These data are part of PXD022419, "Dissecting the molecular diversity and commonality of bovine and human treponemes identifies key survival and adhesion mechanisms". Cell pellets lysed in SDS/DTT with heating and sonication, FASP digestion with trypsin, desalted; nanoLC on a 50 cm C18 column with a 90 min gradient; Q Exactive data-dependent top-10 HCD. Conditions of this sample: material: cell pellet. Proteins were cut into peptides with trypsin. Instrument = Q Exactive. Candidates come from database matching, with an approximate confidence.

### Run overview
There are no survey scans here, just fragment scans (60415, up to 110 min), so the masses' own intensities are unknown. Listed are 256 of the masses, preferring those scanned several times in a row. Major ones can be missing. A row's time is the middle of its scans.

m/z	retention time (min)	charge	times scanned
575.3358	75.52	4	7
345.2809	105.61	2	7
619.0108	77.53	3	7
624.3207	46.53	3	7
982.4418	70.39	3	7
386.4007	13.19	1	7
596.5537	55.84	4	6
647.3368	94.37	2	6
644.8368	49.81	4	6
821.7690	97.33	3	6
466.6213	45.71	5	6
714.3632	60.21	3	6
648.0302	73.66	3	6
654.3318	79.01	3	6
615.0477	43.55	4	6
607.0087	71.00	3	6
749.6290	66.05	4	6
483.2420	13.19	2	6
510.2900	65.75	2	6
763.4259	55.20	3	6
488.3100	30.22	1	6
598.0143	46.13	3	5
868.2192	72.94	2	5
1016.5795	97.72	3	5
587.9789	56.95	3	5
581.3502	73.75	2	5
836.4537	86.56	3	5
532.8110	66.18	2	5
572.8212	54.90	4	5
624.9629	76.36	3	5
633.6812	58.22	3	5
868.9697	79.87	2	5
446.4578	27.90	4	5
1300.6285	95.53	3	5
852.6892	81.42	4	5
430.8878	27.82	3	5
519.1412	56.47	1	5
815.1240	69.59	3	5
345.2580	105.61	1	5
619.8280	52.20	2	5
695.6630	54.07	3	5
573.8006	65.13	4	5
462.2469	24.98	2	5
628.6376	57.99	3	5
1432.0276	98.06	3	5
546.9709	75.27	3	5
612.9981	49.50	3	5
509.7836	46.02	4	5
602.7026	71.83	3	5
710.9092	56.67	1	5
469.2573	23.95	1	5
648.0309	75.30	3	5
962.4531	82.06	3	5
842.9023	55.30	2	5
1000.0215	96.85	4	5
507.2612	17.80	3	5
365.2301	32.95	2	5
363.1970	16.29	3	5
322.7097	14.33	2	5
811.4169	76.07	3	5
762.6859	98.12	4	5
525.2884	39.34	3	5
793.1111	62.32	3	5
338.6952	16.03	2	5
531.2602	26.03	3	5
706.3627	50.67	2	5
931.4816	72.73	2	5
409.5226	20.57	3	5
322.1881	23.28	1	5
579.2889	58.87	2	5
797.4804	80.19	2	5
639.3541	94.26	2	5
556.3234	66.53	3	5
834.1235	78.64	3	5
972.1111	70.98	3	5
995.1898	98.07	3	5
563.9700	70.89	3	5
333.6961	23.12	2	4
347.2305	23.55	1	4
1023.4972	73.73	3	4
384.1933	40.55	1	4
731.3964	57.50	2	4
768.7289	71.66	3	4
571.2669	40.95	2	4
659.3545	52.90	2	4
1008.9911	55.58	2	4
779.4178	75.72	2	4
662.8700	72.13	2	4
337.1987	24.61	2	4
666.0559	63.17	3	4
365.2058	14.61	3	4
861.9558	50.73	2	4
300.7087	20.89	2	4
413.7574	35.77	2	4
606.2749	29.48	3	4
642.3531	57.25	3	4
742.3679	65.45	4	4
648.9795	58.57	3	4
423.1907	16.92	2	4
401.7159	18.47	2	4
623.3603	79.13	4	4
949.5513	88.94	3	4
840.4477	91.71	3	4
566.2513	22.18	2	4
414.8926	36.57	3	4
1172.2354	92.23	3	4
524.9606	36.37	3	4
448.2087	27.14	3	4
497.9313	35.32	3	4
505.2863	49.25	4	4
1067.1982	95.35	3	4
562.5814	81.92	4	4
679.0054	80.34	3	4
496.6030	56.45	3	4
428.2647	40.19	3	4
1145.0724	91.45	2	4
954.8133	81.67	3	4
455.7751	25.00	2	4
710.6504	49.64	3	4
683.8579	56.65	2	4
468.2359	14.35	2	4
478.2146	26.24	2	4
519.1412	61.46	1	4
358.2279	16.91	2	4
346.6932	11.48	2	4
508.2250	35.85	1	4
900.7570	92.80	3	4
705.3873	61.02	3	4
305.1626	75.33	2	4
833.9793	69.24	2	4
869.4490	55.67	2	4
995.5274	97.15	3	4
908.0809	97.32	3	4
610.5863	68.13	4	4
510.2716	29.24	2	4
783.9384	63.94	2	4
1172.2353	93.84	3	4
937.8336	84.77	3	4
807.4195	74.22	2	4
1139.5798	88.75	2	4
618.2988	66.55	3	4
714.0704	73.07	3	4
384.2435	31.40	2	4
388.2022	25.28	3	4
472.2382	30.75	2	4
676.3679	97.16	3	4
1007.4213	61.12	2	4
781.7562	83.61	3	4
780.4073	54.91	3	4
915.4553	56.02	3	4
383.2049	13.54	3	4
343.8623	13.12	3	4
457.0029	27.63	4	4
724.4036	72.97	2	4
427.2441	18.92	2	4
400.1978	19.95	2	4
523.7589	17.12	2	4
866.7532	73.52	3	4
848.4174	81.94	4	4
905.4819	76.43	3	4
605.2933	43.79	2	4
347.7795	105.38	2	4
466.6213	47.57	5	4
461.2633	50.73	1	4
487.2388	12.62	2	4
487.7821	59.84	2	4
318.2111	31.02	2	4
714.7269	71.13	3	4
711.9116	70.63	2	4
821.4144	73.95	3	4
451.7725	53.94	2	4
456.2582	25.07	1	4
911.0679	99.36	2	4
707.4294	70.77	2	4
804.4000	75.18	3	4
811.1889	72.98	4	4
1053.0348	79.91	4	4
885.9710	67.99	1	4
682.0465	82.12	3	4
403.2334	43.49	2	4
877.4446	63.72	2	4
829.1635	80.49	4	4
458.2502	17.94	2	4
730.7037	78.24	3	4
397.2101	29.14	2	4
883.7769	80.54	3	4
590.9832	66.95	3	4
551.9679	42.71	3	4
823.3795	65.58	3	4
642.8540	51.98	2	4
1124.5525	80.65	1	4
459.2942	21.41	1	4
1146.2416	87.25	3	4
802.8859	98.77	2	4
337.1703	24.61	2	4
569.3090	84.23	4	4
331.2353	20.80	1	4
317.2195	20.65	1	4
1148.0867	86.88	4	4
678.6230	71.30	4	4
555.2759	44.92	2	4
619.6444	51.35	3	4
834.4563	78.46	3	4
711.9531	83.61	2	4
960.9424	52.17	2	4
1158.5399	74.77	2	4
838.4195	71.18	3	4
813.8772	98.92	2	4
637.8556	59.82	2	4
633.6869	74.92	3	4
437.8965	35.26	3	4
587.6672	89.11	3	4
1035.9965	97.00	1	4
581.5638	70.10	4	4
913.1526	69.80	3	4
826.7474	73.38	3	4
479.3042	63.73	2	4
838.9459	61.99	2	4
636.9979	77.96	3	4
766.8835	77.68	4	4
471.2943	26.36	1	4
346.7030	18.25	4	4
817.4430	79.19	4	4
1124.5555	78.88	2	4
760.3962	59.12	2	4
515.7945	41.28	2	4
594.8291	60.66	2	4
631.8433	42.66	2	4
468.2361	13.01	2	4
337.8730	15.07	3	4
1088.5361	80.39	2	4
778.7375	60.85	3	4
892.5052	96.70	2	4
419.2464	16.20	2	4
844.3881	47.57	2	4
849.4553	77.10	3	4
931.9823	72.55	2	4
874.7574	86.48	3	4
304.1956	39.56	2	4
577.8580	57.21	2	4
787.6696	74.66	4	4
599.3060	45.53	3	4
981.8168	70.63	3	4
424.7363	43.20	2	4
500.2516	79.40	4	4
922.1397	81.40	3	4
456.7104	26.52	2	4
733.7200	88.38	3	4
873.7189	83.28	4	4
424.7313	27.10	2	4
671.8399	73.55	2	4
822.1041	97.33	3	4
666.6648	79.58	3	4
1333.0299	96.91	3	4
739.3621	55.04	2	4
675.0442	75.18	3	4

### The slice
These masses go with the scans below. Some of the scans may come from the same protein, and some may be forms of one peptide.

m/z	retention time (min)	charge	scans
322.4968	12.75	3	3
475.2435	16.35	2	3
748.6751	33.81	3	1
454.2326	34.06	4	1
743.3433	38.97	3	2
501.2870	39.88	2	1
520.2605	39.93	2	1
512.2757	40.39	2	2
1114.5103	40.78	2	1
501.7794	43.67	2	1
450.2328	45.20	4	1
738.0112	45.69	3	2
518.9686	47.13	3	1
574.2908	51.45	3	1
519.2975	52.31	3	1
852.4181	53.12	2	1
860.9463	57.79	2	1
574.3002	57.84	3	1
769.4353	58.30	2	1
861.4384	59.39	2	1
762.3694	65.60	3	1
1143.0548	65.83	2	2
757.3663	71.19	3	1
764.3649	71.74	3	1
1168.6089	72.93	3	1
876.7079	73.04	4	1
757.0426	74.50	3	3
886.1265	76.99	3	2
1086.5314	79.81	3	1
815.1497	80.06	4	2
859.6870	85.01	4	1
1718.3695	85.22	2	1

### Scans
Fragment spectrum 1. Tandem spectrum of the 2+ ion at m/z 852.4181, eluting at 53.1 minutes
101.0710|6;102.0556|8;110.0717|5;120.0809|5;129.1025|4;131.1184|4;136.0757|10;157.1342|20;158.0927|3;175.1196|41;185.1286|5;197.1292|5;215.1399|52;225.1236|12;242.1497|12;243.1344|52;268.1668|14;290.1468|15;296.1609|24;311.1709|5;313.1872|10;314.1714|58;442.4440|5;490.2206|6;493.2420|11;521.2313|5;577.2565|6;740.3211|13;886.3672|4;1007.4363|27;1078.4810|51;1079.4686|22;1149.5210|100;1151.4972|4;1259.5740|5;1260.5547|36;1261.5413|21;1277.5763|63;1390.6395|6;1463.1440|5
Fragment matches: y1 +R 175.12 | y2 +D 290.15 | y4 +AE 490.22 | y5 +S 577.26 | y6 +Y 740.32 | y9 +N[Ammonia-loss]GI 1007.44 | y10 +A 1078.48 | y11 +A 1149.52 | y12 +Q 1277.58 | y13 +I 1390.64 | b2 +EL 243.13 | b3 +A 314.17 | y1-17 158.09 | y12-18 1259.57 | y12-17 1260.55 | b2-18 225.12 | b3-18 296.16 | a1 102.06 | a2 215.14 | internal LA-28 157.13 | internal LA 185.13 | internal IQ 242.15 | internal AIQ 313.19 | immonium Q 101.07 | immonium Y 136.08
Suggested sequence: ELAIQAAN[Ammonia-loss]GIYSAEDR (70%)

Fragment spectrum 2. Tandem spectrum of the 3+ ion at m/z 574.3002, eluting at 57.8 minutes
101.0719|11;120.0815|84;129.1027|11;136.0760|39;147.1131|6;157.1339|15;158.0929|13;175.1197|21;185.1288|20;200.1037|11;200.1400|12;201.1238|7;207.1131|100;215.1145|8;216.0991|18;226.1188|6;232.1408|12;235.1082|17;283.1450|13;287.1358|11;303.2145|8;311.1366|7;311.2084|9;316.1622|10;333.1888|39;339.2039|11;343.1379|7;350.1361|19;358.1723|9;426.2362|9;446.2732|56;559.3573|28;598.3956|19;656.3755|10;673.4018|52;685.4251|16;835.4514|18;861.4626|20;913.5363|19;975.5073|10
Fragment matches: y1 +R 175.12 | y2 +G 232.14 | y3 +T 333.19 | y4 +L 446.27 | y5 +L 559.36 | y6 +N 673.40 | y8 +GM 861.46 | y9 +N 975.51 | b2 +IA 185.13 | y1-17 158.09 | y2-17 215.11 | y3-17 316.16 | y6-17 656.38 | a2 157.13 | internal QA 200.10 | internal SQ 216.10 | internal ASQ 287.14 | internal ASQA 358.17 | immonium Q 101.07 | immonium F 120.08
Suggested sequence: IASQAQFNGMNLLTGR (99%)
Probable second peptide in the scan: SFDLSPAGIIK [z=2] - y1 147.11 | b2 235.11 | b3 350.14 | y6 598.40 | y7 685.43 | y9 913.54

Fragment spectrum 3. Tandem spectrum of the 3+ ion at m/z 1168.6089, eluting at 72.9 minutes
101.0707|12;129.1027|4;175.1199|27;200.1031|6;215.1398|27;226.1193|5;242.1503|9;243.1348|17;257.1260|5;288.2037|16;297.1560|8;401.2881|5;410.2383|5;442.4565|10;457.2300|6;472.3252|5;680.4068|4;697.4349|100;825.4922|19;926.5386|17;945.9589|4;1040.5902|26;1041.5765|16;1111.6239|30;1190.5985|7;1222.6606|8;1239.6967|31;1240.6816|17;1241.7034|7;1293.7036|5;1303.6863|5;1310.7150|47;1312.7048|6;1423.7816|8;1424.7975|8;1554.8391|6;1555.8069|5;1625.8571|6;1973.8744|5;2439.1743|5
Fragment matches: y1 +R 175.12 | y2 +L 288.20 | y3 +I 401.29 | y4 +A 472.33 | y6 +PQ 697.43 | y7 +Q 825.49 | y8 +T 926.54 | y9 +N 1040.59 | y10 +A 1111.62 | y11 +Q 1239.70 | y12 +A 1310.72 | y13 +L 1423.78 | y14 +M 1554.84 | y15 +A 1625.86 | b2 +EI 243.13 | b4 +VD 457.23 | b10 1190.60 | b11 +L 1303.69 | y6-17 680.41 | y11-17 1222.66 | y12-17 1293.70 | a2 215.14 | internal AQ 200.10 | internal QP 226.12 | internal LQ 242.15 | internal QQ 257.13 | internal PQA 297.16 | internal PQAI 410.24 | immonium Q 101.07
Suggested sequence: EIVDYTKNNILQQSTMAMLAQANTQPQAILR (99%)

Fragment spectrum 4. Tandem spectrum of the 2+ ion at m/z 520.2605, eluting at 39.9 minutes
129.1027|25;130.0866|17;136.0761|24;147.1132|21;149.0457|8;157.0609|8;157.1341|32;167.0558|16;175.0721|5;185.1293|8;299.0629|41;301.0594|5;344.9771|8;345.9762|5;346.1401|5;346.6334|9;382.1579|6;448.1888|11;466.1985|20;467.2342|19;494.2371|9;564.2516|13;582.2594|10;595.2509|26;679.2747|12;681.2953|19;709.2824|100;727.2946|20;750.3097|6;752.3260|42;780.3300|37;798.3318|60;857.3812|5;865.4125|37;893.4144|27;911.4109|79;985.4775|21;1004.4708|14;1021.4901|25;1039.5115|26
Fragment matches: y1 +K 147.11 | b2 +AI 185.13 | b6 595.25 | b7 +N 709.28 | b8 +A 780.33 | b9 +L 893.41 | y1-18 129.10 | y1-17 130.09 | a2 157.13 | a7 681.30 | a8 752.33 | a9 865.41 | precursor 1039.51
Suggested sequence: AIGSLDNALK + a calcium ion in place of two protons (+37.947 Da) (site open) (90%)

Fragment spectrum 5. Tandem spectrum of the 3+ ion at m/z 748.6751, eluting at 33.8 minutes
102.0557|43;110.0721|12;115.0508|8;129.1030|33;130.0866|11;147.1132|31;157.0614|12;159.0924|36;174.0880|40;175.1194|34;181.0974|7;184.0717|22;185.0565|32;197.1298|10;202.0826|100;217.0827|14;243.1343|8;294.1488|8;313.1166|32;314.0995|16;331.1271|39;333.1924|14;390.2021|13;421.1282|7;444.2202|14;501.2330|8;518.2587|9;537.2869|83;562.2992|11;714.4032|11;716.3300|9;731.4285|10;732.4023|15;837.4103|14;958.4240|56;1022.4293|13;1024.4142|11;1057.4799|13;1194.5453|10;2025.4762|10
Fragment matches: y1 +K 147.11 | y3 +NE 390.20 | y4 +Q 518.26 | y9 1022.43 | b2 +NS 202.08 | b3 +E 331.13 | b5 +LG 501.23 | y1-18 129.10 | y1-17 130.09 | y6-64 716.33 | y9-64 958.42 | b2-18 184.07 | b2-17 185.06 | b3-18 313.12 | b3-17 314.10 | a2 174.09 | internal SE 217.08 | internal EL 243.13 | immonium E 102.06 | immonium H 110.07
Suggested sequence: NSELGPM[Oxidation]QLHVGANM[Oxidation]DQNEK (90%)

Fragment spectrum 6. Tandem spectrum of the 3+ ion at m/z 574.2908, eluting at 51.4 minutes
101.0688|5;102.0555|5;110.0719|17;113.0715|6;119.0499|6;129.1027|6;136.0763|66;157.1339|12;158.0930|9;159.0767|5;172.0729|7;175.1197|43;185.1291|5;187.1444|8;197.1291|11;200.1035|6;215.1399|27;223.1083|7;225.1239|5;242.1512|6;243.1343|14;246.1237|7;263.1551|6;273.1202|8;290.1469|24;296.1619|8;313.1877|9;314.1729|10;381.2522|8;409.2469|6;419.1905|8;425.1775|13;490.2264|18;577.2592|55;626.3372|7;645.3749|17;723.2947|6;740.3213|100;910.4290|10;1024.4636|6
Fragment matches: y1 +R 175.12 | y2 +D 290.15 | y3 +E 419.19 | y4 +A 490.23 | y5 +S 577.26 | y6 +Y 740.32 | y8 +GI 910.43 | y9 +N 1024.46 | b2 +EL 243.13 | b3 +A 314.17 | y1-17 158.09 | y2-17 273.12 | y6-17 723.29 | b2-18 225.12 | b3-18 296.16 | b4-18 409.25 | a1 102.06 | a2 215.14 | internal LA-28 157.13 | internal SA 159.08 | internal NG 172.07 | internal LA 185.13 | internal QA 200.10 | internal IQ 242.15 | internal AIQ 313.19 | immonium Y 136.08
Suggested sequence: ELAIQAANGIYSAEDR (99%)

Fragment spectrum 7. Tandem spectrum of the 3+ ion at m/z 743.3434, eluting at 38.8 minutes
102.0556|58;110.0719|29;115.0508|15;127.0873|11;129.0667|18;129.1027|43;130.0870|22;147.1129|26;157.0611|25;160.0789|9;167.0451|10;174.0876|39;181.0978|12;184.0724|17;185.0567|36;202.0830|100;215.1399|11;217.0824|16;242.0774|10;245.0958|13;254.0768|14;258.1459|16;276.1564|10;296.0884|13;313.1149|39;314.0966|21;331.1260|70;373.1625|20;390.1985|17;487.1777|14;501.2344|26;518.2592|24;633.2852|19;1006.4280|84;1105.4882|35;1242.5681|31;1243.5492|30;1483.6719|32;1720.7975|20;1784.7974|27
Compared with scan 5, the neutral mass is about 16.00 Da lighter. Shared peaks include that scan's b2, b3, b5, y1, y3 and y4. Shifted by that mass: that scan's y9 to 1006.43.
Fragment matches: y1 +K 147.11 | y2 +E 276.16 | y3 +N 390.20 | y4 +Q 518.26 | y5 +D 633.29 | y9 1006.43 | y10 +V 1105.49 | y11 +H 1242.57 | y16 1784.80 | b2 +NS 202.08 | b3 +E 331.13 | b5 +LG 501.23 | y1-18 129.10 | y1-17 130.09 | y2-18 258.15 | b2-18 184.07 | b2-17 185.06 | b3-18 313.11 | b3-17 314.10 | a2 174.09 | internal GA 129.07 | internal SE 217.08 | internal PM[Oxidation] 245.10 | internal DQNE 487.18 | immonium E 102.06 | immonium H 110.07
Suggested sequence: NSELGPM[Oxidation]QLHVGANMDQNEK (99%)

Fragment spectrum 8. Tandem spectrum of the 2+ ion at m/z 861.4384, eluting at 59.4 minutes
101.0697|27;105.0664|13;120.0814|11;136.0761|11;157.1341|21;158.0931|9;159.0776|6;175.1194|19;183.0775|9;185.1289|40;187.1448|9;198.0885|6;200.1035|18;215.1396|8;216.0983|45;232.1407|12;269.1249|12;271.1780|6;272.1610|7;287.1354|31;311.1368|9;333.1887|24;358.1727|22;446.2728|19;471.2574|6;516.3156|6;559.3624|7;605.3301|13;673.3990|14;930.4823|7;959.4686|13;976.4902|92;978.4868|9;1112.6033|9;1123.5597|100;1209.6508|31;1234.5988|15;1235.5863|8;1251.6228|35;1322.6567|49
Relative to scan 2, this peptide measures about 0.98 Da heavier. Shared peaks include that scan's b2, y1, y2, y3, y4, y5 and y6. Shifted by that mass: scan 2's y9 to 976.49.
Fragment matches: y1 +R 175.12 | y2 +G 232.14 | y3 +T 333.19 | y4 +L 446.27 | y5 +L 559.36 | y6 +N 673.40 | y9 +N[Deamidated]GM 976.49 | y10 +F 1123.56 | y11 +Q 1251.62 | y12 +A 1322.66 | b2 +IA 185.13 | b3 +S 272.16 | b5 +QA 471.26 | y1-17 158.09 | y9-17 959.47 | y11-17 1234.60 | a2 157.13 | internal AS 159.08 | internal LT-28 187.14 | internal SQ-18 198.09 | internal QA 200.10 | internal LT 215.14 | internal SQ 216.10 | internal ASQ-18 269.12 | internal ASQ 287.14 | internal ASQA 358.17 | immonium Q 101.07 | immonium F 120.08
Suggested sequence: IASQAQFN[Deamidated]GMNLLTGR (80%)

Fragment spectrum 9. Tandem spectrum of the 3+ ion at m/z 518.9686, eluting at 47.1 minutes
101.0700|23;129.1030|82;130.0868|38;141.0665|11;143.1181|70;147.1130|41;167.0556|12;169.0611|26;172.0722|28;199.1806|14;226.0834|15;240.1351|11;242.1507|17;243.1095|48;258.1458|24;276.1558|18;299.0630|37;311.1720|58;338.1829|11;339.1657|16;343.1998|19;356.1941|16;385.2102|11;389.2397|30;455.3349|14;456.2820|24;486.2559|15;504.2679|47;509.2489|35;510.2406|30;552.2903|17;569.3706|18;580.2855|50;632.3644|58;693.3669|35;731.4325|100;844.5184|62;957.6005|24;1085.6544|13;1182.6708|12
Fragment matches: y1 +K 147.11 | y2 +E 276.16 | y3 +I 389.24 | y4 +D 504.27 | y5 +K 632.36 | y6 +V 731.43 | y7 +I 844.52 | y8 +L 957.60 | y10 +GA 1085.65 | b3 +QGG 243.11 | b4 +I 356.19 | y1-18 129.10 | y1-17 130.09 | y2-18 258.15 | y4-18 486.26 | y11-17 1182.67 | b2-17 169.06 | b3-17 226.08 | b4-18 338.18 | b4-17 339.17 | b6-18 509.25 | b7-18 580.29 | b8-18 693.37 | a1 101.07 | internal NG 172.07 | internal GAL 242.15 | internal VKD 343.20 | internal IVKD 456.28
Suggested sequence: QGGINGALIVKDIEK (99%)

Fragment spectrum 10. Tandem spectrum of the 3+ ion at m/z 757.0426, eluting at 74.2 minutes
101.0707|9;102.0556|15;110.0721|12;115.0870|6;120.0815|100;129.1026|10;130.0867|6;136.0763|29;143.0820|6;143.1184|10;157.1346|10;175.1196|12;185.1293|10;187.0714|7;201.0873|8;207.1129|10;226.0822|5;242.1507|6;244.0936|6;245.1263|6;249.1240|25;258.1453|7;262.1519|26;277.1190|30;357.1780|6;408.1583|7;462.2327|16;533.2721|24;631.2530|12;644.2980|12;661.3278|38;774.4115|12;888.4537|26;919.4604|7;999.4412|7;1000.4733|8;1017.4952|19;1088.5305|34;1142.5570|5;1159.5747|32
Fragment matches: y1 +R 175.12 | y2 +S 262.15 | y4 +AE 462.23 | y5 +A 533.27 | y6 +Q 661.33 | y7 +L 774.41 | y8 +N 888.45 | y9 +E 1017.50 | y10 +A 1088.53 | y11 +A 1159.57 | b2 +FE 277.12 | b3 +M 408.16 | y2-17 245.13 | y6-17 644.30 | y9-17 1000.47 | y11-17 1142.56 | a2 249.12 | internal AA-28 115.09 | internal AA 143.08 | internal IA-28 157.13 | internal IA 185.13 | internal AE 201.09 | internal EN-18 226.08 | internal LQ 242.15 | internal EN 244.09 | internal ENL 357.18 | immonium Q 101.07 | immonium E 102.06 | immonium F 120.08 | immonium Y 136.08
Suggested sequence: FEMAYNGIAIAAENLQAAESR (90%)

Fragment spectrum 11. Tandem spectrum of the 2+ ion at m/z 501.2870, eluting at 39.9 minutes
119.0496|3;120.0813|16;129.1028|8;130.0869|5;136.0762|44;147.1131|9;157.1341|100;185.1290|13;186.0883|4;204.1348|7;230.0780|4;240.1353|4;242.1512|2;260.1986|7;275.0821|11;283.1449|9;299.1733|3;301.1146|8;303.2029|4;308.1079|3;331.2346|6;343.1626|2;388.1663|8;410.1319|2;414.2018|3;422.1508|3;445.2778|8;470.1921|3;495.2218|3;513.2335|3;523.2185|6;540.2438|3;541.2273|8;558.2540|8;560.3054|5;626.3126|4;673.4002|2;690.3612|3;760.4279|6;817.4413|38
Fragment matches: y1 +K 147.11 | y2 +L 260.20 | y3 +A 331.23 | y4 +N 445.28 | y5 +D 560.31 | y7 +SL 760.43 | y8 +G 817.44 | b2 +AI 185.13 | b3 +G 242.15 | y1-18 129.10 | y1-17 130.09 | a2 157.13 | internal NA 186.09 | internal DN 230.08 | internal NAL 299.17 | internal DNA 301.11 | internal LDN 343.16 | internal LDNA 414.20
Suggested sequence: AIGSLDNALK (99%)

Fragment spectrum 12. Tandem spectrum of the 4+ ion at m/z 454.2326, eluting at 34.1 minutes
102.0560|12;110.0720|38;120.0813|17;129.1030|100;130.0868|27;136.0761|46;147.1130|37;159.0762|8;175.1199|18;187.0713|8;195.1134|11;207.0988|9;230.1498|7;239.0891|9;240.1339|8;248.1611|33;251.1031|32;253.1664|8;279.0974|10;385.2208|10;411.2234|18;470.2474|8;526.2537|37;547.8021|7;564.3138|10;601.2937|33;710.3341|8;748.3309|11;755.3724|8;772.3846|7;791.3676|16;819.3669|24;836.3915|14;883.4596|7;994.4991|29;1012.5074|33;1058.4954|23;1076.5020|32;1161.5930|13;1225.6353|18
Fragment matches: y1 +K 147.11 | y2 +T 248.16 | y3 +Y 411.22 | y4 +D 526.25 | b3 +IRD 385.22 | b5 +TD 601.29 | b6 +M[Oxidation] 748.33 | b7 +A 819.37 | b9 +KE 1076.50 | y1-18 129.10 | y1-17 130.09 | y2-18 230.15 | b2-17 253.17 | b7-64 755.37 | b8-64 883.46 | b9-64 1012.51 | b9-18 1058.50 | a7 791.37 | internal DY-28 251.10 | internal DY 279.10 | immonium E 102.06 | immonium Y 136.08
Suggested sequence: IRDTDM[Oxidation]AKEIVDYTK (99%)

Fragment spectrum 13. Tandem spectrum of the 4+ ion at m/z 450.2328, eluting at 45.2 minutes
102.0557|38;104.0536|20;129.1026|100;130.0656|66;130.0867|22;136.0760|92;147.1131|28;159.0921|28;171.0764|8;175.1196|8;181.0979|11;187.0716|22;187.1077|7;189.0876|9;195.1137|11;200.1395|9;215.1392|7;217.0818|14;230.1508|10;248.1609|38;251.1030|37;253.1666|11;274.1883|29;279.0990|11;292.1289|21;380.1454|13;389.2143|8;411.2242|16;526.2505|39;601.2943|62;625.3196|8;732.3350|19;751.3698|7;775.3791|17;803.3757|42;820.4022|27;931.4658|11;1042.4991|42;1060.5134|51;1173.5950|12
Relative to scan 12, the neutral mass is about 16.00 Da lighter. Shared peaks include that scan's b5, y1, y2, y3 and y4. Moved by the same mass: that scan's b6 to 732.34, b7 to 803.38, b9 to 1060.51.
Fragment matches: y1 +K 147.11 | y2 +T 248.16 | y3 +Y 411.22 | y4 +D 526.25 | y5 +V 625.32 | b5 601.29 | b6 +M 732.34 | b7 +A 803.38 | b8 +K 931.47 | b9 +E 1060.51 | b10 +I 1173.60 | y1-18 129.10 | y1-17 130.09 | y2-18 230.15 | b2-17 253.17 | b9-18 1042.50 | a7 775.38 | internal DT-28 189.09 | internal AK 200.14 | internal DT 217.08 | internal DY-28 251.10 | internal DY 279.10 | internal DYT 380.15 | immonium E 102.06 | immonium M 104.05 | immonium Y 136.08
Suggested sequence: IRDTDMAKEIVDYTK (99%)

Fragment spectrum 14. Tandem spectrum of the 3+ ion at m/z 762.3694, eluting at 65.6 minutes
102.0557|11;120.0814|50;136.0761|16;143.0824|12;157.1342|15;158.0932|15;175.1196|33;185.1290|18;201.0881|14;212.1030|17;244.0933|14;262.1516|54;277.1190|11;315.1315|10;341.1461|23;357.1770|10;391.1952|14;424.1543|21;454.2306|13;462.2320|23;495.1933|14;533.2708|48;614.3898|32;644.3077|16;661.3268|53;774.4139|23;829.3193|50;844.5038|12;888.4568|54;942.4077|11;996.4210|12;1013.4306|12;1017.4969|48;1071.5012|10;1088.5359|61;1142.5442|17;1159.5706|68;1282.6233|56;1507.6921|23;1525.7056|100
Compared with scan 10, the neutral mass is about 15.98 Da heavier. Recurring here: that scan's y4, y5, y6, y7, y8, y9, y10 and y11.
Fragment matches: y1 +R 175.12 | y2 +S 262.15 | y3 +E 391.20 | y4 +A 462.23 | y5 +A 533.27 | y6 +Q 661.33 | y7 +L 774.41 | y8 +N 888.46 | y9 +E 1017.50 | y10 +A 1088.54 | y11 +A 1159.57 | b2 +FE 277.12 | b3 +M[Oxidation] 424.15 | b4 +A 495.19 | b7 +YNG 829.32 | b8 +I 942.41 | y1-17 158.09 | y6-17 644.31 | y10-17 1071.50 | y11-17 1142.54 | b9-17 996.42 | internal AA 143.08 | internal IA-28 157.13 | internal IA 185.13 | internal AE 201.09 | internal EN 244.09 | internal AEN 315.13 | internal ENL 357.18 | immonium E 102.06 | immonium F 120.08 | immonium Y 136.08
Suggested sequence: FEM[Oxidation]AYNGIAIAAENLQAAESR (99%)

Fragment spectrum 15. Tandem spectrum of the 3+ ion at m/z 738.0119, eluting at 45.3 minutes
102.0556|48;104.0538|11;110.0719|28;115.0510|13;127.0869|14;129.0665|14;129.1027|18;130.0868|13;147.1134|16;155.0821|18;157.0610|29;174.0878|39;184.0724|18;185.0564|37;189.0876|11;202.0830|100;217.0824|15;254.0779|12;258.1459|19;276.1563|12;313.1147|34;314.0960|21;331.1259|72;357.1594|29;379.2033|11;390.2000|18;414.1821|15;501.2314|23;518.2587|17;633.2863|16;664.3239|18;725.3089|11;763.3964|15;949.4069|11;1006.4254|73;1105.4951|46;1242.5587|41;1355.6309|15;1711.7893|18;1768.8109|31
Against scan 7, the neutral mass is about 15.99 Da lighter. Recurring here: that scan's y1, y2, y3, y4, y5, y9, y10 and y11. Shifted by that mass: scan 7's y16 to 1768.81.
Fragment matches: y1 +K 147.11 | y2 +E 276.16 | y3 +N 390.20 | y4 +Q 518.26 | y5 +D 633.29 | y8 +ANM 949.41 | y9 +G 1006.43 | y10 +V 1105.50 | y11 +H 1242.56 | y12 +L 1355.63 | y15 +PMQ 1711.79 | y16 +G 1768.81 | b2 +NS 202.08 | b3 +E 331.13 | b5 +LG 501.23 | y1-18 129.10 | y1-17 130.09 | y2-18 258.15 | b2-18 184.07 | b2-17 185.06 | b3-18 313.11 | b3-17 314.10 | a2 174.09 | internal GP-28 127.09 | internal GA 129.07 | internal GP 155.08 | internal SE-28 189.09 | internal SE 217.08 | internal PMQ 357.16 | internal GPMQ 414.18 | immonium E 102.06 | immonium M 104.05 | immonium H 110.07
Suggested sequence: NSELGPMQLHVGANMDQNEK (99%)

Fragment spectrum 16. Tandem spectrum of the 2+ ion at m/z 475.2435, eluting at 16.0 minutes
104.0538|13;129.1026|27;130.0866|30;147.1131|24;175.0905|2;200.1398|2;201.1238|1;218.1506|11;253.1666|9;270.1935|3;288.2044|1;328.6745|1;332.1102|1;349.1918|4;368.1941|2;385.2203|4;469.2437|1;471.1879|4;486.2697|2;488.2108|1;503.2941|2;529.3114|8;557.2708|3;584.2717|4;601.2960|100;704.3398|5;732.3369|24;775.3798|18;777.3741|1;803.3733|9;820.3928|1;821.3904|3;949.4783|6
Against scan 13, the neutral mass is about 848.43 Da lighter. Recurring here: scan 13's b5, b6, b7 and y1.
Fragment matches: y1 +K 147.11 | y2 +A 218.15 | y3 +M 349.19 | b2 +IR 270.19 | b3 +D 385.22 | b4 +T 486.27 | b5 +D 601.30 | b6 +M 732.34 | b7 +A 803.37 | y1-18 129.10 | y1-17 130.09 | y2-18 200.14 | y2-17 201.12 | b2-17 253.17 | b3-17 368.19 | b4-17 469.24 | b5-17 584.27 | a6 704.34 | a7 775.38 | precursor 949.48 | internal DTD 332.11 | internal RDTD 488.21 | immonium M 104.05
Suggested sequence: IRDTDMAK (99%)

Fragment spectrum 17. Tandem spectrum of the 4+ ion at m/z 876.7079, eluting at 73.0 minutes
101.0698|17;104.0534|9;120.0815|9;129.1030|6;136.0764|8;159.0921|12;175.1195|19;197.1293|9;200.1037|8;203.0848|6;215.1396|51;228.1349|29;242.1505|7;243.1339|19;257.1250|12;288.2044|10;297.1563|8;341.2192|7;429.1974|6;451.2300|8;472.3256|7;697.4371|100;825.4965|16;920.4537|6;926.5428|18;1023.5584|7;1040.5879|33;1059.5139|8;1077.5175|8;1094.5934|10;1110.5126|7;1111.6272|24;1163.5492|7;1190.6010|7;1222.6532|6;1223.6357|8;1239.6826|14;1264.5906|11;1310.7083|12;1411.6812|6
The same neutral mass as scan 3, at another charge and at about the same time. Shared peaks include that scan's y2, y4, y6, y7, y8, y9, y10 and y11.
Fragment matches: y1 +R 175.12 | y2 +L 288.20 | y4 +AI 472.33 | y6 +PQ 697.44 | y7 +Q 825.50 | y8 +T 926.54 | y9 +N 1040.59 | y10 +A 1111.63 | y11 +Q 1239.68 | b2 +EI 243.13 | b9 1077.52 | b10 +I 1190.60 | y9-17 1023.56 | y10-17 1094.59 | y11-17 1222.65 | b9-18 1059.51 | a2 215.14 | internal AQ 200.10 | internal MA 203.08 | internal NI 228.13 | internal LQ 242.15 | internal QQ 257.13 | internal PQA 297.16 | internal NIL 341.22 | immonium Q 101.07 | immonium M 104.05 | immonium Y 136.08
Suggested sequence: EIVDYTKNNILQQSTMAMLAQANTQPQAILR (90%)

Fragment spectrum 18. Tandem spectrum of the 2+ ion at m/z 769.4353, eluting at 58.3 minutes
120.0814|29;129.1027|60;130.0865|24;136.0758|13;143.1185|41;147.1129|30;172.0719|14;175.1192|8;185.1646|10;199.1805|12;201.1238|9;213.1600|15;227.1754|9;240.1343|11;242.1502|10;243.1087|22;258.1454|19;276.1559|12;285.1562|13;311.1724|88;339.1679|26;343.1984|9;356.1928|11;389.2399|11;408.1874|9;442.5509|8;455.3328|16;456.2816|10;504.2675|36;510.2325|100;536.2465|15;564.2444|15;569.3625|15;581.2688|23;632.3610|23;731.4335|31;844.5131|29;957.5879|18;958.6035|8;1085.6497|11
Against scan 9, this peptide measures about 17.03 Da lighter. Recurring here: that scan's y2, y3, y4, y5, y6, y7, y8 and y10. Moved by the same mass: that scan's b4 to 339.17.
Fragment matches: y1 +K 147.11 | y2 +E 276.16 | y3 +I 389.24 | y4 +D 504.27 | y5 +K 632.36 | y6 +V 731.43 | y7 +I 844.51 | y8 +L 957.59 | y10 +GA 1085.65 | b4 339.17 | b6 +NG 510.23 | b7 +A 581.27 | y1-18 129.10 | y1-17 130.09 | y2-18 258.15 | b7-17 564.24 | a4 311.17 | internal NG 172.07 | internal IV-28 185.16 | internal LI-28 199.18 | internal IV 213.16 | internal LI 227.18 | internal GAL 242.15 | internal NGA 243.11 | internal GIN 285.16 | internal VKD 343.20 | internal INGA 356.19 | internal IVKD 456.28
Suggested sequence: [Gln->pyro-Glu]-QGGINGALIVKDIEK (99%)

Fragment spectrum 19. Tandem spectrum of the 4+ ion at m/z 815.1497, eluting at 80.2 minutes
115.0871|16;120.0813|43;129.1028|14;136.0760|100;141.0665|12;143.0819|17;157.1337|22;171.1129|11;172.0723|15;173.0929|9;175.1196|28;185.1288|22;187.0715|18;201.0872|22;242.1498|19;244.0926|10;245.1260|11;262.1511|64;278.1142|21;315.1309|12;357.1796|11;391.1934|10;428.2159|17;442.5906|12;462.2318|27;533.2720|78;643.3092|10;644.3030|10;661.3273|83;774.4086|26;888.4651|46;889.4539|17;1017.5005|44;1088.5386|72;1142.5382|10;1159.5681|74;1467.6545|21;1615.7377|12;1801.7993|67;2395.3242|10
Against scan 10, this peptide measures about 988.46 Da heavier. Shared peaks include that scan's y4, y5, y6, y7, y8, y9, y10 and y11.
Fragment matches: y1 +R 175.12 | y2 +S 262.15 | y3 +E 391.19 | y4 +A 462.23 | y5 +A 533.27 | y6 +Q 661.33 | y7 +L 774.41 | y8 +N 888.47 | y9 +E 1017.50 | y10 +A 1088.54 | y11 +A 1159.57 | b2 +AD 187.07 | b4 +LG 357.18 | b5 +A 428.22 | b13 1467.65 | b16 +YNG 1801.80 | y2-17 245.13 | y6-18 643.31 | y6-17 644.30 | y11-17 1142.54 | internal AA-28 115.09 | internal AA 143.08 | internal IA-28 157.13 | internal LG 171.11 | internal NG 172.07 | internal AE-28 173.09 | internal IA 185.13 | internal AE 201.09 | internal LQ 242.15 | internal EN 244.09 | internal YN 278.11 | internal AEN 315.13 | immonium F 120.08 | immonium Y 136.08
Suggested sequence: ADLGAYQNRFEMAYNGIAIAAENLQAAESR (99%)

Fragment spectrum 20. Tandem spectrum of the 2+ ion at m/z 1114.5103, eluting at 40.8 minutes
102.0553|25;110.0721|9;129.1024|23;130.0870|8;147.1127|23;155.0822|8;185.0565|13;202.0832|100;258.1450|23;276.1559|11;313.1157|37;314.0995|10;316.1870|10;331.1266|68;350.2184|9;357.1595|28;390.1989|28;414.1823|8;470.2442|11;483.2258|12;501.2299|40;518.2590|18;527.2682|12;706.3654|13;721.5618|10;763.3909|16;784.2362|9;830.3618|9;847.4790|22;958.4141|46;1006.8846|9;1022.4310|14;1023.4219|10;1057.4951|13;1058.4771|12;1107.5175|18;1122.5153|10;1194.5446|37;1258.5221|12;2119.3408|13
Same neutral mass as scan 7, in a different charge state, but 2 min later. A modification may sit on another residue here, which would move the fragments between the two sites. Shared peaks include that scan's b2, b3, b5, y1, y2, y3 and y4.
Fragment matches: y1 +K 147.11 | y2 +E 276.16 | y3 +N 390.20 | y4 +Q 518.26 | y9 1022.43 | y19^2 1057.50 | b2 +NS 202.08 | b3 +E 331.13 | b5 +LG 501.23 | b10 1107.52 | y1-18 129.10 | y1-17 130.09 | y2-18 258.15 | y7-64 830.36 | b2-17 185.06 | b3-18 313.12 | b3-17 314.10 | b5-18 483.23 | internal GP 155.08 | internal LHV 350.22 | internal PMQ 357.16 | internal GPMQ 414.18 | internal PMQL 470.24 | immonium E 102.06 | immonium H 110.07
Suggested sequence: NSELGPMQLHVGANM[Oxidation]DQNEK (99%)

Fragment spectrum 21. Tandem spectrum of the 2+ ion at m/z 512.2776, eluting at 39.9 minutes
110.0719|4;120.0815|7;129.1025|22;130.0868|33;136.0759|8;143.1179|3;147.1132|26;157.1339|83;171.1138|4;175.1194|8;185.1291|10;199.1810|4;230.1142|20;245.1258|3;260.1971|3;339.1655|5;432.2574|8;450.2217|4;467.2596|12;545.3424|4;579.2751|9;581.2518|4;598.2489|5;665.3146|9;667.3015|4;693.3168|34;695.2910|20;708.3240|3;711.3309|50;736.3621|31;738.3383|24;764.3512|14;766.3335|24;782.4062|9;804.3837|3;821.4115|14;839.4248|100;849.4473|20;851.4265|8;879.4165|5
Relative to scan 11, this peptide measures about 21.98 Da heavier. Shared peaks include that scan's b2, y1 and y2. Moved by the same mass: scan 11's y7 to 782.41, y8 to 839.42.
Fragment matches: y1 +K 147.11 | y2 +L 260.20 | y7 782.41 | y8 +G 839.42 | b2 +AI 185.13 | b6 579.28 | b7 +N 693.32 | b8 +A 764.35 | y1-18 129.10 | y1-17 130.09 | y8-18 821.41 | a2 157.13 | a8 736.36 | internal IG-28 143.12 | internal IG 171.11
Suggested sequence: AIGSLDNALK plus a sodium ion in place of a proton (+21.982 Da), site not determined (90%)

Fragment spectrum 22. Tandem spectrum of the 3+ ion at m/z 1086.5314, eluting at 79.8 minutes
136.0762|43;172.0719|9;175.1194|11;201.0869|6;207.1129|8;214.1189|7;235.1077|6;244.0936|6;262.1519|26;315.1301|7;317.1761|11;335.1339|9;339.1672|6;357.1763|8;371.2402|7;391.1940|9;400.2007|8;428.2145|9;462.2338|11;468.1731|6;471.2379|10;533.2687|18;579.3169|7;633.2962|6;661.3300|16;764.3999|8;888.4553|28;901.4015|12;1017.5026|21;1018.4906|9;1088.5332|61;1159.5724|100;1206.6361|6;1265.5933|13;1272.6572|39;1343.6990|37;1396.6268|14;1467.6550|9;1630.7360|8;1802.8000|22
Same neutral mass as scan 19, in a different charge state and at about the same time. The peaks in common include scan 19's y3, y4, y5, y6, y8, y9, y10 and y11.
Fragment matches: y1 +R 175.12 | y2 +S 262.15 | y3 +E 391.19 | y4 +A 462.23 | y5 +A 533.27 | y6 +Q 661.33 | y8 +NL 888.46 | y9 +E 1017.50 | y10 +A 1088.53 | y11 +A 1159.57 | y12 +I 1272.66 | y13 +A 1343.70 | b4 357.18 | b5 +A 428.21 | b11 1265.59 | b11^2 633.30 | b12 +M 1396.63 | b13 +A 1467.66 | b14 +Y 1630.74 | b16^2 +NG 901.40 | b4-18 339.17 | internal NG 172.07 | internal AE 201.09 | internal AY-28 207.11 | internal AY 235.11 | internal EN 244.09 | internal AEN 315.13 | internal YNG 335.13 | immonium Y 136.08
Suggested sequence: ADLGAYQNRFEMAYNGIAIAAENLQAAESR (98%)

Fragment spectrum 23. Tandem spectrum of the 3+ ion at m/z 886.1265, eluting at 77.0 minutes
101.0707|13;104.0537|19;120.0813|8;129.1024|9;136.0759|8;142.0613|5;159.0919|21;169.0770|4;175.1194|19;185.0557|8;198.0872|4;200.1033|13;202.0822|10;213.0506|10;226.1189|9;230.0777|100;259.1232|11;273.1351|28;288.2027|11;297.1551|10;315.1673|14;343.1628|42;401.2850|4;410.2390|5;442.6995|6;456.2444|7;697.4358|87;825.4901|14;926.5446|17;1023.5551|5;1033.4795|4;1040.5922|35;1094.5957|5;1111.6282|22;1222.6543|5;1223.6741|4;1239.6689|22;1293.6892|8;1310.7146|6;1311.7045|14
Relative to scan 17, this peptide measures about 847.44 Da lighter. The peaks in common include that scan's y1, y2, y6, y7, y8, y9, y10 and y11. Moved by the same mass: that scan's b9 to 230.08 (b2 here), b10 to 343.16 (b3 here).
Fragment matches: y1 +R 175.12 | y2 +L 288.20 | y3 +I 401.29 | y6 +PQA 697.44 | y7 +Q 825.49 | y8 +T 926.54 | y9 +N 1040.59 | y10 +A 1111.63 | y11 +Q 1239.67 | y12 +A 1310.71 | b2 +N[Deamidated]N 230.08 | b3 +I 343.16 | b4 +L 456.24 | y9-17 1023.56 | y10-17 1094.60 | y11-17 1222.65 | y12-17 1293.69 | b2-17 213.05 | a2 202.08 | a3 315.17 | internal AQ 200.10 | internal QP 226.12 | internal PQA 297.16 | internal PQAI 410.24 | immonium Q 101.07 | immonium M 104.05
Suggested sequence: N[Deamidated]NILQQSTMAMLAQANTQPQAILR (50%); NN[Deamidated]ILQQSTMAMLAQANTQPQAILR (45%)
Too few site-determining ions to place the modification firmly.

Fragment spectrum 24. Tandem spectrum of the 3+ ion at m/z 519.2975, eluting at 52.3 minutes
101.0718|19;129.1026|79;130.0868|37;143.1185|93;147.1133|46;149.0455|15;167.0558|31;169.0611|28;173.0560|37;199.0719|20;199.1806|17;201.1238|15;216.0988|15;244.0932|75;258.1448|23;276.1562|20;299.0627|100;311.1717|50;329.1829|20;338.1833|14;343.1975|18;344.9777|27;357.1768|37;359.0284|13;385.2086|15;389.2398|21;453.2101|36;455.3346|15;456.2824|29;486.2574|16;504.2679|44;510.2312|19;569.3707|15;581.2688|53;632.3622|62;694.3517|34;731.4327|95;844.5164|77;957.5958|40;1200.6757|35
Compared with scan 9, this peptide measures about 0.99 Da heavier. Shared peaks include that scan's y1, y2, y3, y4, y5, y6, y7 and y8.
Fragment matches: y1 +K 147.11 | y2 +E 276.16 | y3 +I 389.24 | y4 +D 504.27 | y5 +K 632.36 | y6 +V 731.43 | y7 +I 844.52 | y8 +L 957.60 | y1-18 129.10 | y1-17 130.09 | y2-18 258.14 | y4-18 486.26 | b2-17 169.06 | b4-18 338.18 | b5-18 453.21 | b6-18 510.23 | b7-18 581.27 | b8-18 694.35 | a1 101.07 | internal N[Deamidated]G 173.06 | internal N[Deamidated]GA 244.09 | internal VKD 343.20 | internal IN[Deamidated]GA 357.18 | internal IVKD 456.28
Suggested sequence: QGGIN[Deamidated]GALIVKDIEK (80%)

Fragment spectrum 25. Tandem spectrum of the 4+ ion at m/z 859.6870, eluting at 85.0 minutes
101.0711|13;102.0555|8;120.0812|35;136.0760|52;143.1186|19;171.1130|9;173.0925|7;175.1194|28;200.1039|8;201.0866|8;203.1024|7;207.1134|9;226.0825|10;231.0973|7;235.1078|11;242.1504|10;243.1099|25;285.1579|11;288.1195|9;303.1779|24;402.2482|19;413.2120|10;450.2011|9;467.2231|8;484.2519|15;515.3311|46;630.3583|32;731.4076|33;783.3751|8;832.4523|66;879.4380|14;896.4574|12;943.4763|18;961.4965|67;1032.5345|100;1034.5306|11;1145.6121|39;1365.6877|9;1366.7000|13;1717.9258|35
Fragment matches: y1 +R 175.12 | y2 +Q 303.18 | y3 +V 402.25 | y4 +I 515.33 | y5 +D 630.36 | y6 +T 731.41 | y7 +T 832.45 | y8 +E 961.50 | y9 +A 1032.53 | y10 +L 1145.61 | b2 +GL 171.11 | b3 +N 285.16 | b4 +Q 413.21 | b5 +A 484.25 | b8 +GQN 783.38 | b9 +I 896.46 | b5-17 467.22 | b9-17 879.44 | a2 143.12 | internal AT 173.09 | internal QA 200.10 | internal AE 201.09 | internal TT 203.10 | internal SF-28 207.11 | internal TE 231.10 | internal SF 235.11 | internal IQ 242.15 | internal NQ 243.11 | internal TEG 288.12 | immonium Q 101.07 | immonium E 102.06 | immonium F 120.08 | immonium Y 136.08
Suggested sequence: GLNQAGQNIQNGVSFIQATEGYLAETTDIVQR (99%)

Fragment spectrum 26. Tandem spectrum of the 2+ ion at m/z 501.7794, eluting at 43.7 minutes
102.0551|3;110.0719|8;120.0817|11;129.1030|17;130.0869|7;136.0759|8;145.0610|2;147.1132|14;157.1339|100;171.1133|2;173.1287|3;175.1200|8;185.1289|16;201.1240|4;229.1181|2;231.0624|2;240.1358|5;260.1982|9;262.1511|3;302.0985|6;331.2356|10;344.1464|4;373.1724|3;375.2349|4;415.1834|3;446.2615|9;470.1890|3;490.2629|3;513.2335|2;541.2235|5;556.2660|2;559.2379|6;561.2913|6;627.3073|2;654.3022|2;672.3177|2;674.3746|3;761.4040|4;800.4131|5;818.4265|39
Against scan 11, the neutral mass is about 0.98 Da heavier. Shared peaks include scan 11's b2, y1, y2 and y3. Shifted by that mass: scan 11's y4 to 446.26, y5 to 561.29, y7 to 761.40, y8 to 818.43.
Fragment matches: y1 +K 147.11 | y2 +L 260.20 | y3 +A 331.24 | y4 +N[Deamidated] 446.26 | y5 +D 561.29 | y6 +L 674.37 | y7 +S 761.40 | y8 +G 818.43 | b2 +AI 185.13 | b7 672.32 | y1-18 129.10 | y1-17 130.09 | y8-18 800.41 | b7-18 654.30 | a2 157.13 | internal GS 145.06 | internal IG 171.11 | internal SL-28 173.13 | internal SL 201.12 | internal LD 229.12 | internal DN[Deamidated] 231.06 | internal DN[Deamidated]A 302.10 | internal LDN[Deamidated] 344.15 | internal GSLD 373.17 | internal LDN[Deamidated]A 415.18
Suggested sequence: AIGSLDN[Deamidated]ALK (99%)

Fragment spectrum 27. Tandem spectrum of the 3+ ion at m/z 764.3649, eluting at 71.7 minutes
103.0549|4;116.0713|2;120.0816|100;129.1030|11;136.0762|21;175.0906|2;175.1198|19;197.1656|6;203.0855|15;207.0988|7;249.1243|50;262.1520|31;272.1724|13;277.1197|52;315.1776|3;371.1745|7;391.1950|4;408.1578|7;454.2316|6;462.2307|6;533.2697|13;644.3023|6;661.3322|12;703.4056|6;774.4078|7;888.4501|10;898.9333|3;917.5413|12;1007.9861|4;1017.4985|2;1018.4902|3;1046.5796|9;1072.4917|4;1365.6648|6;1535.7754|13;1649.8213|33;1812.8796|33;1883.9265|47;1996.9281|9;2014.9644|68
Against scan 10, this peptide measures about 21.97 Da heavier. The peaks in common include that scan's b3, y1, y2, y4, y5, y6, y7 and y8.
Fragment matches: y1 +R 175.12 | y2 +S 262.15 | y3 +E 391.20 | y4 +A 462.23 | y5 +A 533.27 | y6 +Q 661.33 | y7 +L 774.41 | y8 +N 888.45 | y13 1365.66 | y15 +GI 1535.78 | y16 +N 1649.82 | y17 +Y 1812.88 | y18 +A 1883.93 | y19 +M 2014.96 | y19^2 1007.99 | y20^2 +E 1072.49 | b2 +FE 277.12 | b3 +M 408.16 | y6-17 644.30 | y19-18 1996.93 | a2 249.12 | internal MA-28 175.09 | internal MA 203.09 | immonium F 120.08 | immonium Y 136.08
Suggested sequence: FEMAYNGIAIAAENLQAAESR + a sodium ion in place of a proton (+21.982 Da) (site open) (90%)

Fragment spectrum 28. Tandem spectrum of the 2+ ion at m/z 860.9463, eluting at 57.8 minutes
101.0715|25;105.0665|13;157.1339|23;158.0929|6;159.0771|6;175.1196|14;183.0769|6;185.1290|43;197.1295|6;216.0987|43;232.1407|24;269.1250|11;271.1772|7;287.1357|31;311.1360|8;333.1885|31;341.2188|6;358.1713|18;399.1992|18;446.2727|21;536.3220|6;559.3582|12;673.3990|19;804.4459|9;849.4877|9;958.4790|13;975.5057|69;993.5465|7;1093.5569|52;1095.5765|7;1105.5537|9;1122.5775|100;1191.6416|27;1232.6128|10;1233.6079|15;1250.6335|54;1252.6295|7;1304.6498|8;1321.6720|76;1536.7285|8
Same neutral mass as scan 2, in a different charge state and at about the same time. The peaks in common include scan 2's b2, y1, y2, y3, y4, y5, y6 and y9.
Fragment matches: y1 +R 175.12 | y2 +G 232.14 | y3 +T 333.19 | y4 +L 446.27 | y5 +L 559.36 | y6 +N 673.40 | y7 +M 804.45 | y9 +NG 975.51 | y10 +F 1122.58 | y11 +Q 1250.63 | y12 +A 1321.67 | b2 +IA 185.13 | y1-17 158.09 | y9-17 958.48 | y10-17 1105.55 | y11-18 1232.61 | y11-17 1233.61 | y12-17 1304.65 | a2 157.13 | internal AS 159.08 | internal SQ 216.10 | internal ASQ-18 269.13 | internal ASQ 287.14 | internal NLL 341.22 | internal ASQA 358.17 | immonium Q 101.07
Suggested sequence: IASQAQFNGMNLLTGR (99%)

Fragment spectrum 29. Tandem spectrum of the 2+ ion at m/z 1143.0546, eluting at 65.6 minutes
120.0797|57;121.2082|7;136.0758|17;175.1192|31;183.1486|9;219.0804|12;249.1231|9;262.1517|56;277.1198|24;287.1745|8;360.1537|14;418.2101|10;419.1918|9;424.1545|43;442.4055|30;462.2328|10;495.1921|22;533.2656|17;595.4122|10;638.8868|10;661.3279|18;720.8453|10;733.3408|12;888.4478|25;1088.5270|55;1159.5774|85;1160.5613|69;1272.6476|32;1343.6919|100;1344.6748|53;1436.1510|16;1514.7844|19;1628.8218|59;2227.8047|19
The same neutral mass as scan 14, in a different charge state and at about the same time. Shared peaks include that scan's y1, y2, y4, y5, y6, y8, y10 and y11.
Fragment matches: y1 +R 175.12 | y2 +S 262.15 | y4 +AE 462.23 | y5 +A 533.27 | y6 +Q 661.33 | y8 +NL 888.45 | y10 +AE 1088.53 | y11 +A 1159.58 | y12 +I 1272.65 | y13 +A 1343.69 | b2 +FE 277.12 | b3 +M[Oxidation] 424.15 | b4 +A 495.19 | b3-64 360.15 | a2 249.12 | internal M[Oxidation]A 219.08 | immonium F 120.08 | immonium Y 136.08
Suggested sequence: FEM[Oxidation]AYNGIAIAAENLQAAESR (99%)

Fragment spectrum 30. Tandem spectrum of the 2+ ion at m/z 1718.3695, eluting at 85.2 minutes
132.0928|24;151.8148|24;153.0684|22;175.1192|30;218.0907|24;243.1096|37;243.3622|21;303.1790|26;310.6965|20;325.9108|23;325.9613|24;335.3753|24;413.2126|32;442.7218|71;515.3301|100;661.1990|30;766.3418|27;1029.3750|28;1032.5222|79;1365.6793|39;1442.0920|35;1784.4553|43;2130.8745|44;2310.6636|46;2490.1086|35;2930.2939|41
Same neutral mass as scan 25, at another charge and at about the same time. The peaks in common include scan 25's b4, y1, y2, y4 and y9.
Fragment matches: y1 +R 175.12 | y2 +Q 303.18 | y4 +IV 515.33 | y9 1032.52 | y12 +GYL 1365.68 | b4 413.21 | b8-17 766.34
Suggested sequence: GLNQAGQNIQNGVSFIQATEGYLAETTDIVQR (60%)

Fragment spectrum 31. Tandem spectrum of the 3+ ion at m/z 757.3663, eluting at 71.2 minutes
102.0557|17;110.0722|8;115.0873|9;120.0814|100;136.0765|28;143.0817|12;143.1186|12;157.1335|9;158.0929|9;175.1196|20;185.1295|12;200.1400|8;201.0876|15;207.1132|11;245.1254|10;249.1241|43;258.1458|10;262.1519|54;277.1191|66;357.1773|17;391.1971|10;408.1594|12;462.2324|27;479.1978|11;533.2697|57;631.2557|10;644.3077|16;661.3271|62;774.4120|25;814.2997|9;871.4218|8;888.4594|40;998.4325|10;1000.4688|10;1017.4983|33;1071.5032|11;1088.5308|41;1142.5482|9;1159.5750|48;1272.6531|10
Relative to scan 10, the neutral mass is about 0.97 Da heavier. Shared peaks include that scan's y4, y5, y6, y7, y8, y9, y10 and y11.
Fragment matches: y1 +R 175.12 | y2 +S 262.15 | y3 +E 391.20 | y4 +A 462.23 | y5 +A 533.27 | y6 +Q 661.33 | y7 +L 774.41 | y8 +N 888.46 | y9 +E 1017.50 | y10 +A 1088.53 | y11 +A 1159.58 | y12 +I 1272.65 | b2 +FE 277.12 | b3 +M 408.16 | b4 +A 479.20 | b9 998.43 | y1-17 158.09 | y2-17 245.13 | y6-17 644.31 | y8-17 871.42 | y9-17 1000.47 | y10-17 1071.50 | y11-17 1142.55 | a2 249.12 | internal AA-28 115.09 | internal AA 143.08 | internal IA-28 157.13 | internal IA 185.13 | internal AE 201.09 | internal ENL 357.18 | immonium E 102.06 | immonium F 120.08 | immonium Y 136.08
Suggested sequence: FEMAYN[Deamidated]GIAIAAENLQAAESR (95%)

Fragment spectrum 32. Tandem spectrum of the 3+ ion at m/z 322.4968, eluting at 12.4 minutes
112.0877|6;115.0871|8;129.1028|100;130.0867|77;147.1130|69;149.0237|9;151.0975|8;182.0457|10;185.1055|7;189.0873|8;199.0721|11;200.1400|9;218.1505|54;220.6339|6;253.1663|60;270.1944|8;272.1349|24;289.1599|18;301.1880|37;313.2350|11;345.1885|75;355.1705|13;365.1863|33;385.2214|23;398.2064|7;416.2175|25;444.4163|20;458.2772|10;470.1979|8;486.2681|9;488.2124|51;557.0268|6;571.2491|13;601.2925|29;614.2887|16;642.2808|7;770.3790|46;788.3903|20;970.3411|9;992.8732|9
Against scan 16, this peptide measures about 16.00 Da heavier. The peaks in common include that scan's b2, b3, b4, b5, y1 and y2. Shifted by that mass: scan 16's y3 to 365.19.
Fragment matches: y1 +K 147.11 | y2 +A 218.15 | y3 +M[Oxidation] 365.19 | b2 +IR 270.19 | b3 +D 385.22 | b4 +T 486.27 | b5 +D 601.29 | y1-18 129.10 | y1-17 130.09 | y2-18 200.14 | y3-64 301.19 | y4-64 416.22 | y7-64 788.39 | b2-17 253.17 | internal RDTD 488.21 | immonium R-17 112.09
Suggested sequence: IRDTDM[Oxidation]AK (99%)

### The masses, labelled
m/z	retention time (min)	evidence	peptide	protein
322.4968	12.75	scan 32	IRDTDM[Oxidation]AK	flaB
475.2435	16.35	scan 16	IRDTDMAK	flaB
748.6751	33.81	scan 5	NSELGPM[Oxidation]QLHVGANM[Oxidation]DQNEK	flaB
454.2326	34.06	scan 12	IRDTDM[Oxidation]AKEIVDYTK	flaB
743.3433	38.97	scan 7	NSELGPM[Oxidation]QLHVGANMDQNEK	flaB
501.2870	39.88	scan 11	AIGSLDNALK	flaB
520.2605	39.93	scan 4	AIGSLDNALK with a calcium ion in place of two protons (+37.947 Da); the site is not settled	flaB
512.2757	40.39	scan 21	AIGSLDNALK, carrying a sodium ion in place of a proton (+21.982 Da) at an undetermined site	flaB
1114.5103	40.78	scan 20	NSELGPMQLHVGANM[Oxidation]DQNEK	flaB
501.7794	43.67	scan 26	AIGSLDN[Deamidated]ALK	flaB
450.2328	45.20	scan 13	IRDTDMAKEIVDYTK	flaB
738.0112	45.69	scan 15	NSELGPMQLHVGANMDQNEK	flaB
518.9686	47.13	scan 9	QGGINGALIVKDIEK	flaB
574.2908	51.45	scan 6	ELAIQAANGIYSAEDR	flaB
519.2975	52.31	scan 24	QGGIN[Deamidated]GALIVKDIEK (uncertain)	flaB, if the peptide is right
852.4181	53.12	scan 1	ELAIQAAN[Ammonia-loss]GIYSAEDR (uncertain)	flaB, if the peptide is right
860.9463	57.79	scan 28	IASQAQFNGMNLLTGR	flaB
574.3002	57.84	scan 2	IASQAQFNGMNLLTGR	flaB
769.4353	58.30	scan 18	[Gln->pyro-Glu]-QGGINGALIVKDIEK	flaB
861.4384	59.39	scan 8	IASQAQFN[Deamidated]GMNLLTGR (uncertain)	flaB, if the peptide is right
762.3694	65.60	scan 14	FEM[Oxidation]AYNGIAIAAENLQAAESR	flaB
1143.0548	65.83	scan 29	FEM[Oxidation]AYNGIAIAAENLQAAESR	flaB
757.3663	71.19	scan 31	FEMAYN[Deamidated]GIAIAAENLQAAESR	flaB
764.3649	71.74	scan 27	FEMAYNGIAIAAENLQAAESR, carrying a sodium ion in place of a proton (+21.982 Da) at an undetermined site	flaB
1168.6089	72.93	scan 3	EIVDYTKNNILQQSTMAMLAQANTQPQAILR	flaB
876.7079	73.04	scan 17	EIVDYTKNNILQQSTMAMLAQANTQPQAILR	flaB
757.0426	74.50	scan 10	FEMAYNGIAIAAENLQAAESR	flaB
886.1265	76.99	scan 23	N[Deamidated]NILQQSTMAMLAQANTQPQAILR (site uncertain)	flaB
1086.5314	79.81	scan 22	ADLGAYQNRFEMAYNGIAIAAENLQAAESR	flaB
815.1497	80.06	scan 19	ADLGAYQNRFEMAYNGIAIAAENLQAAESR	flaB
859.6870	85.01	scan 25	GLNQAGQNIQNGVSFIQATEGYLAETTDIVQR	flaB
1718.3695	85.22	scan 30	GLNQAGQNIQNGVSFIQATEGYLAETTDIVQR (uncertain)	flaB, if the peptide is right

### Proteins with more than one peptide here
- Scans 2, 3, 4, 5, 6, 7, 9, 10, 11, 12, 13, 14, 15, 16, 17, 18, 19, 20, 21, 22, 23, 25, 26, 27, 28, 29, 31 and 32: 12 peptides of Flagellin (flaB, A0A0B7GXE1, Treponema phagedenis). These scans cover residues 15-29, 58-89, 92-107, 124-139, 143-162, 198-207 and 214-282 of its 285 residues. Scans 1, 8, 24 and 30 may belong here too.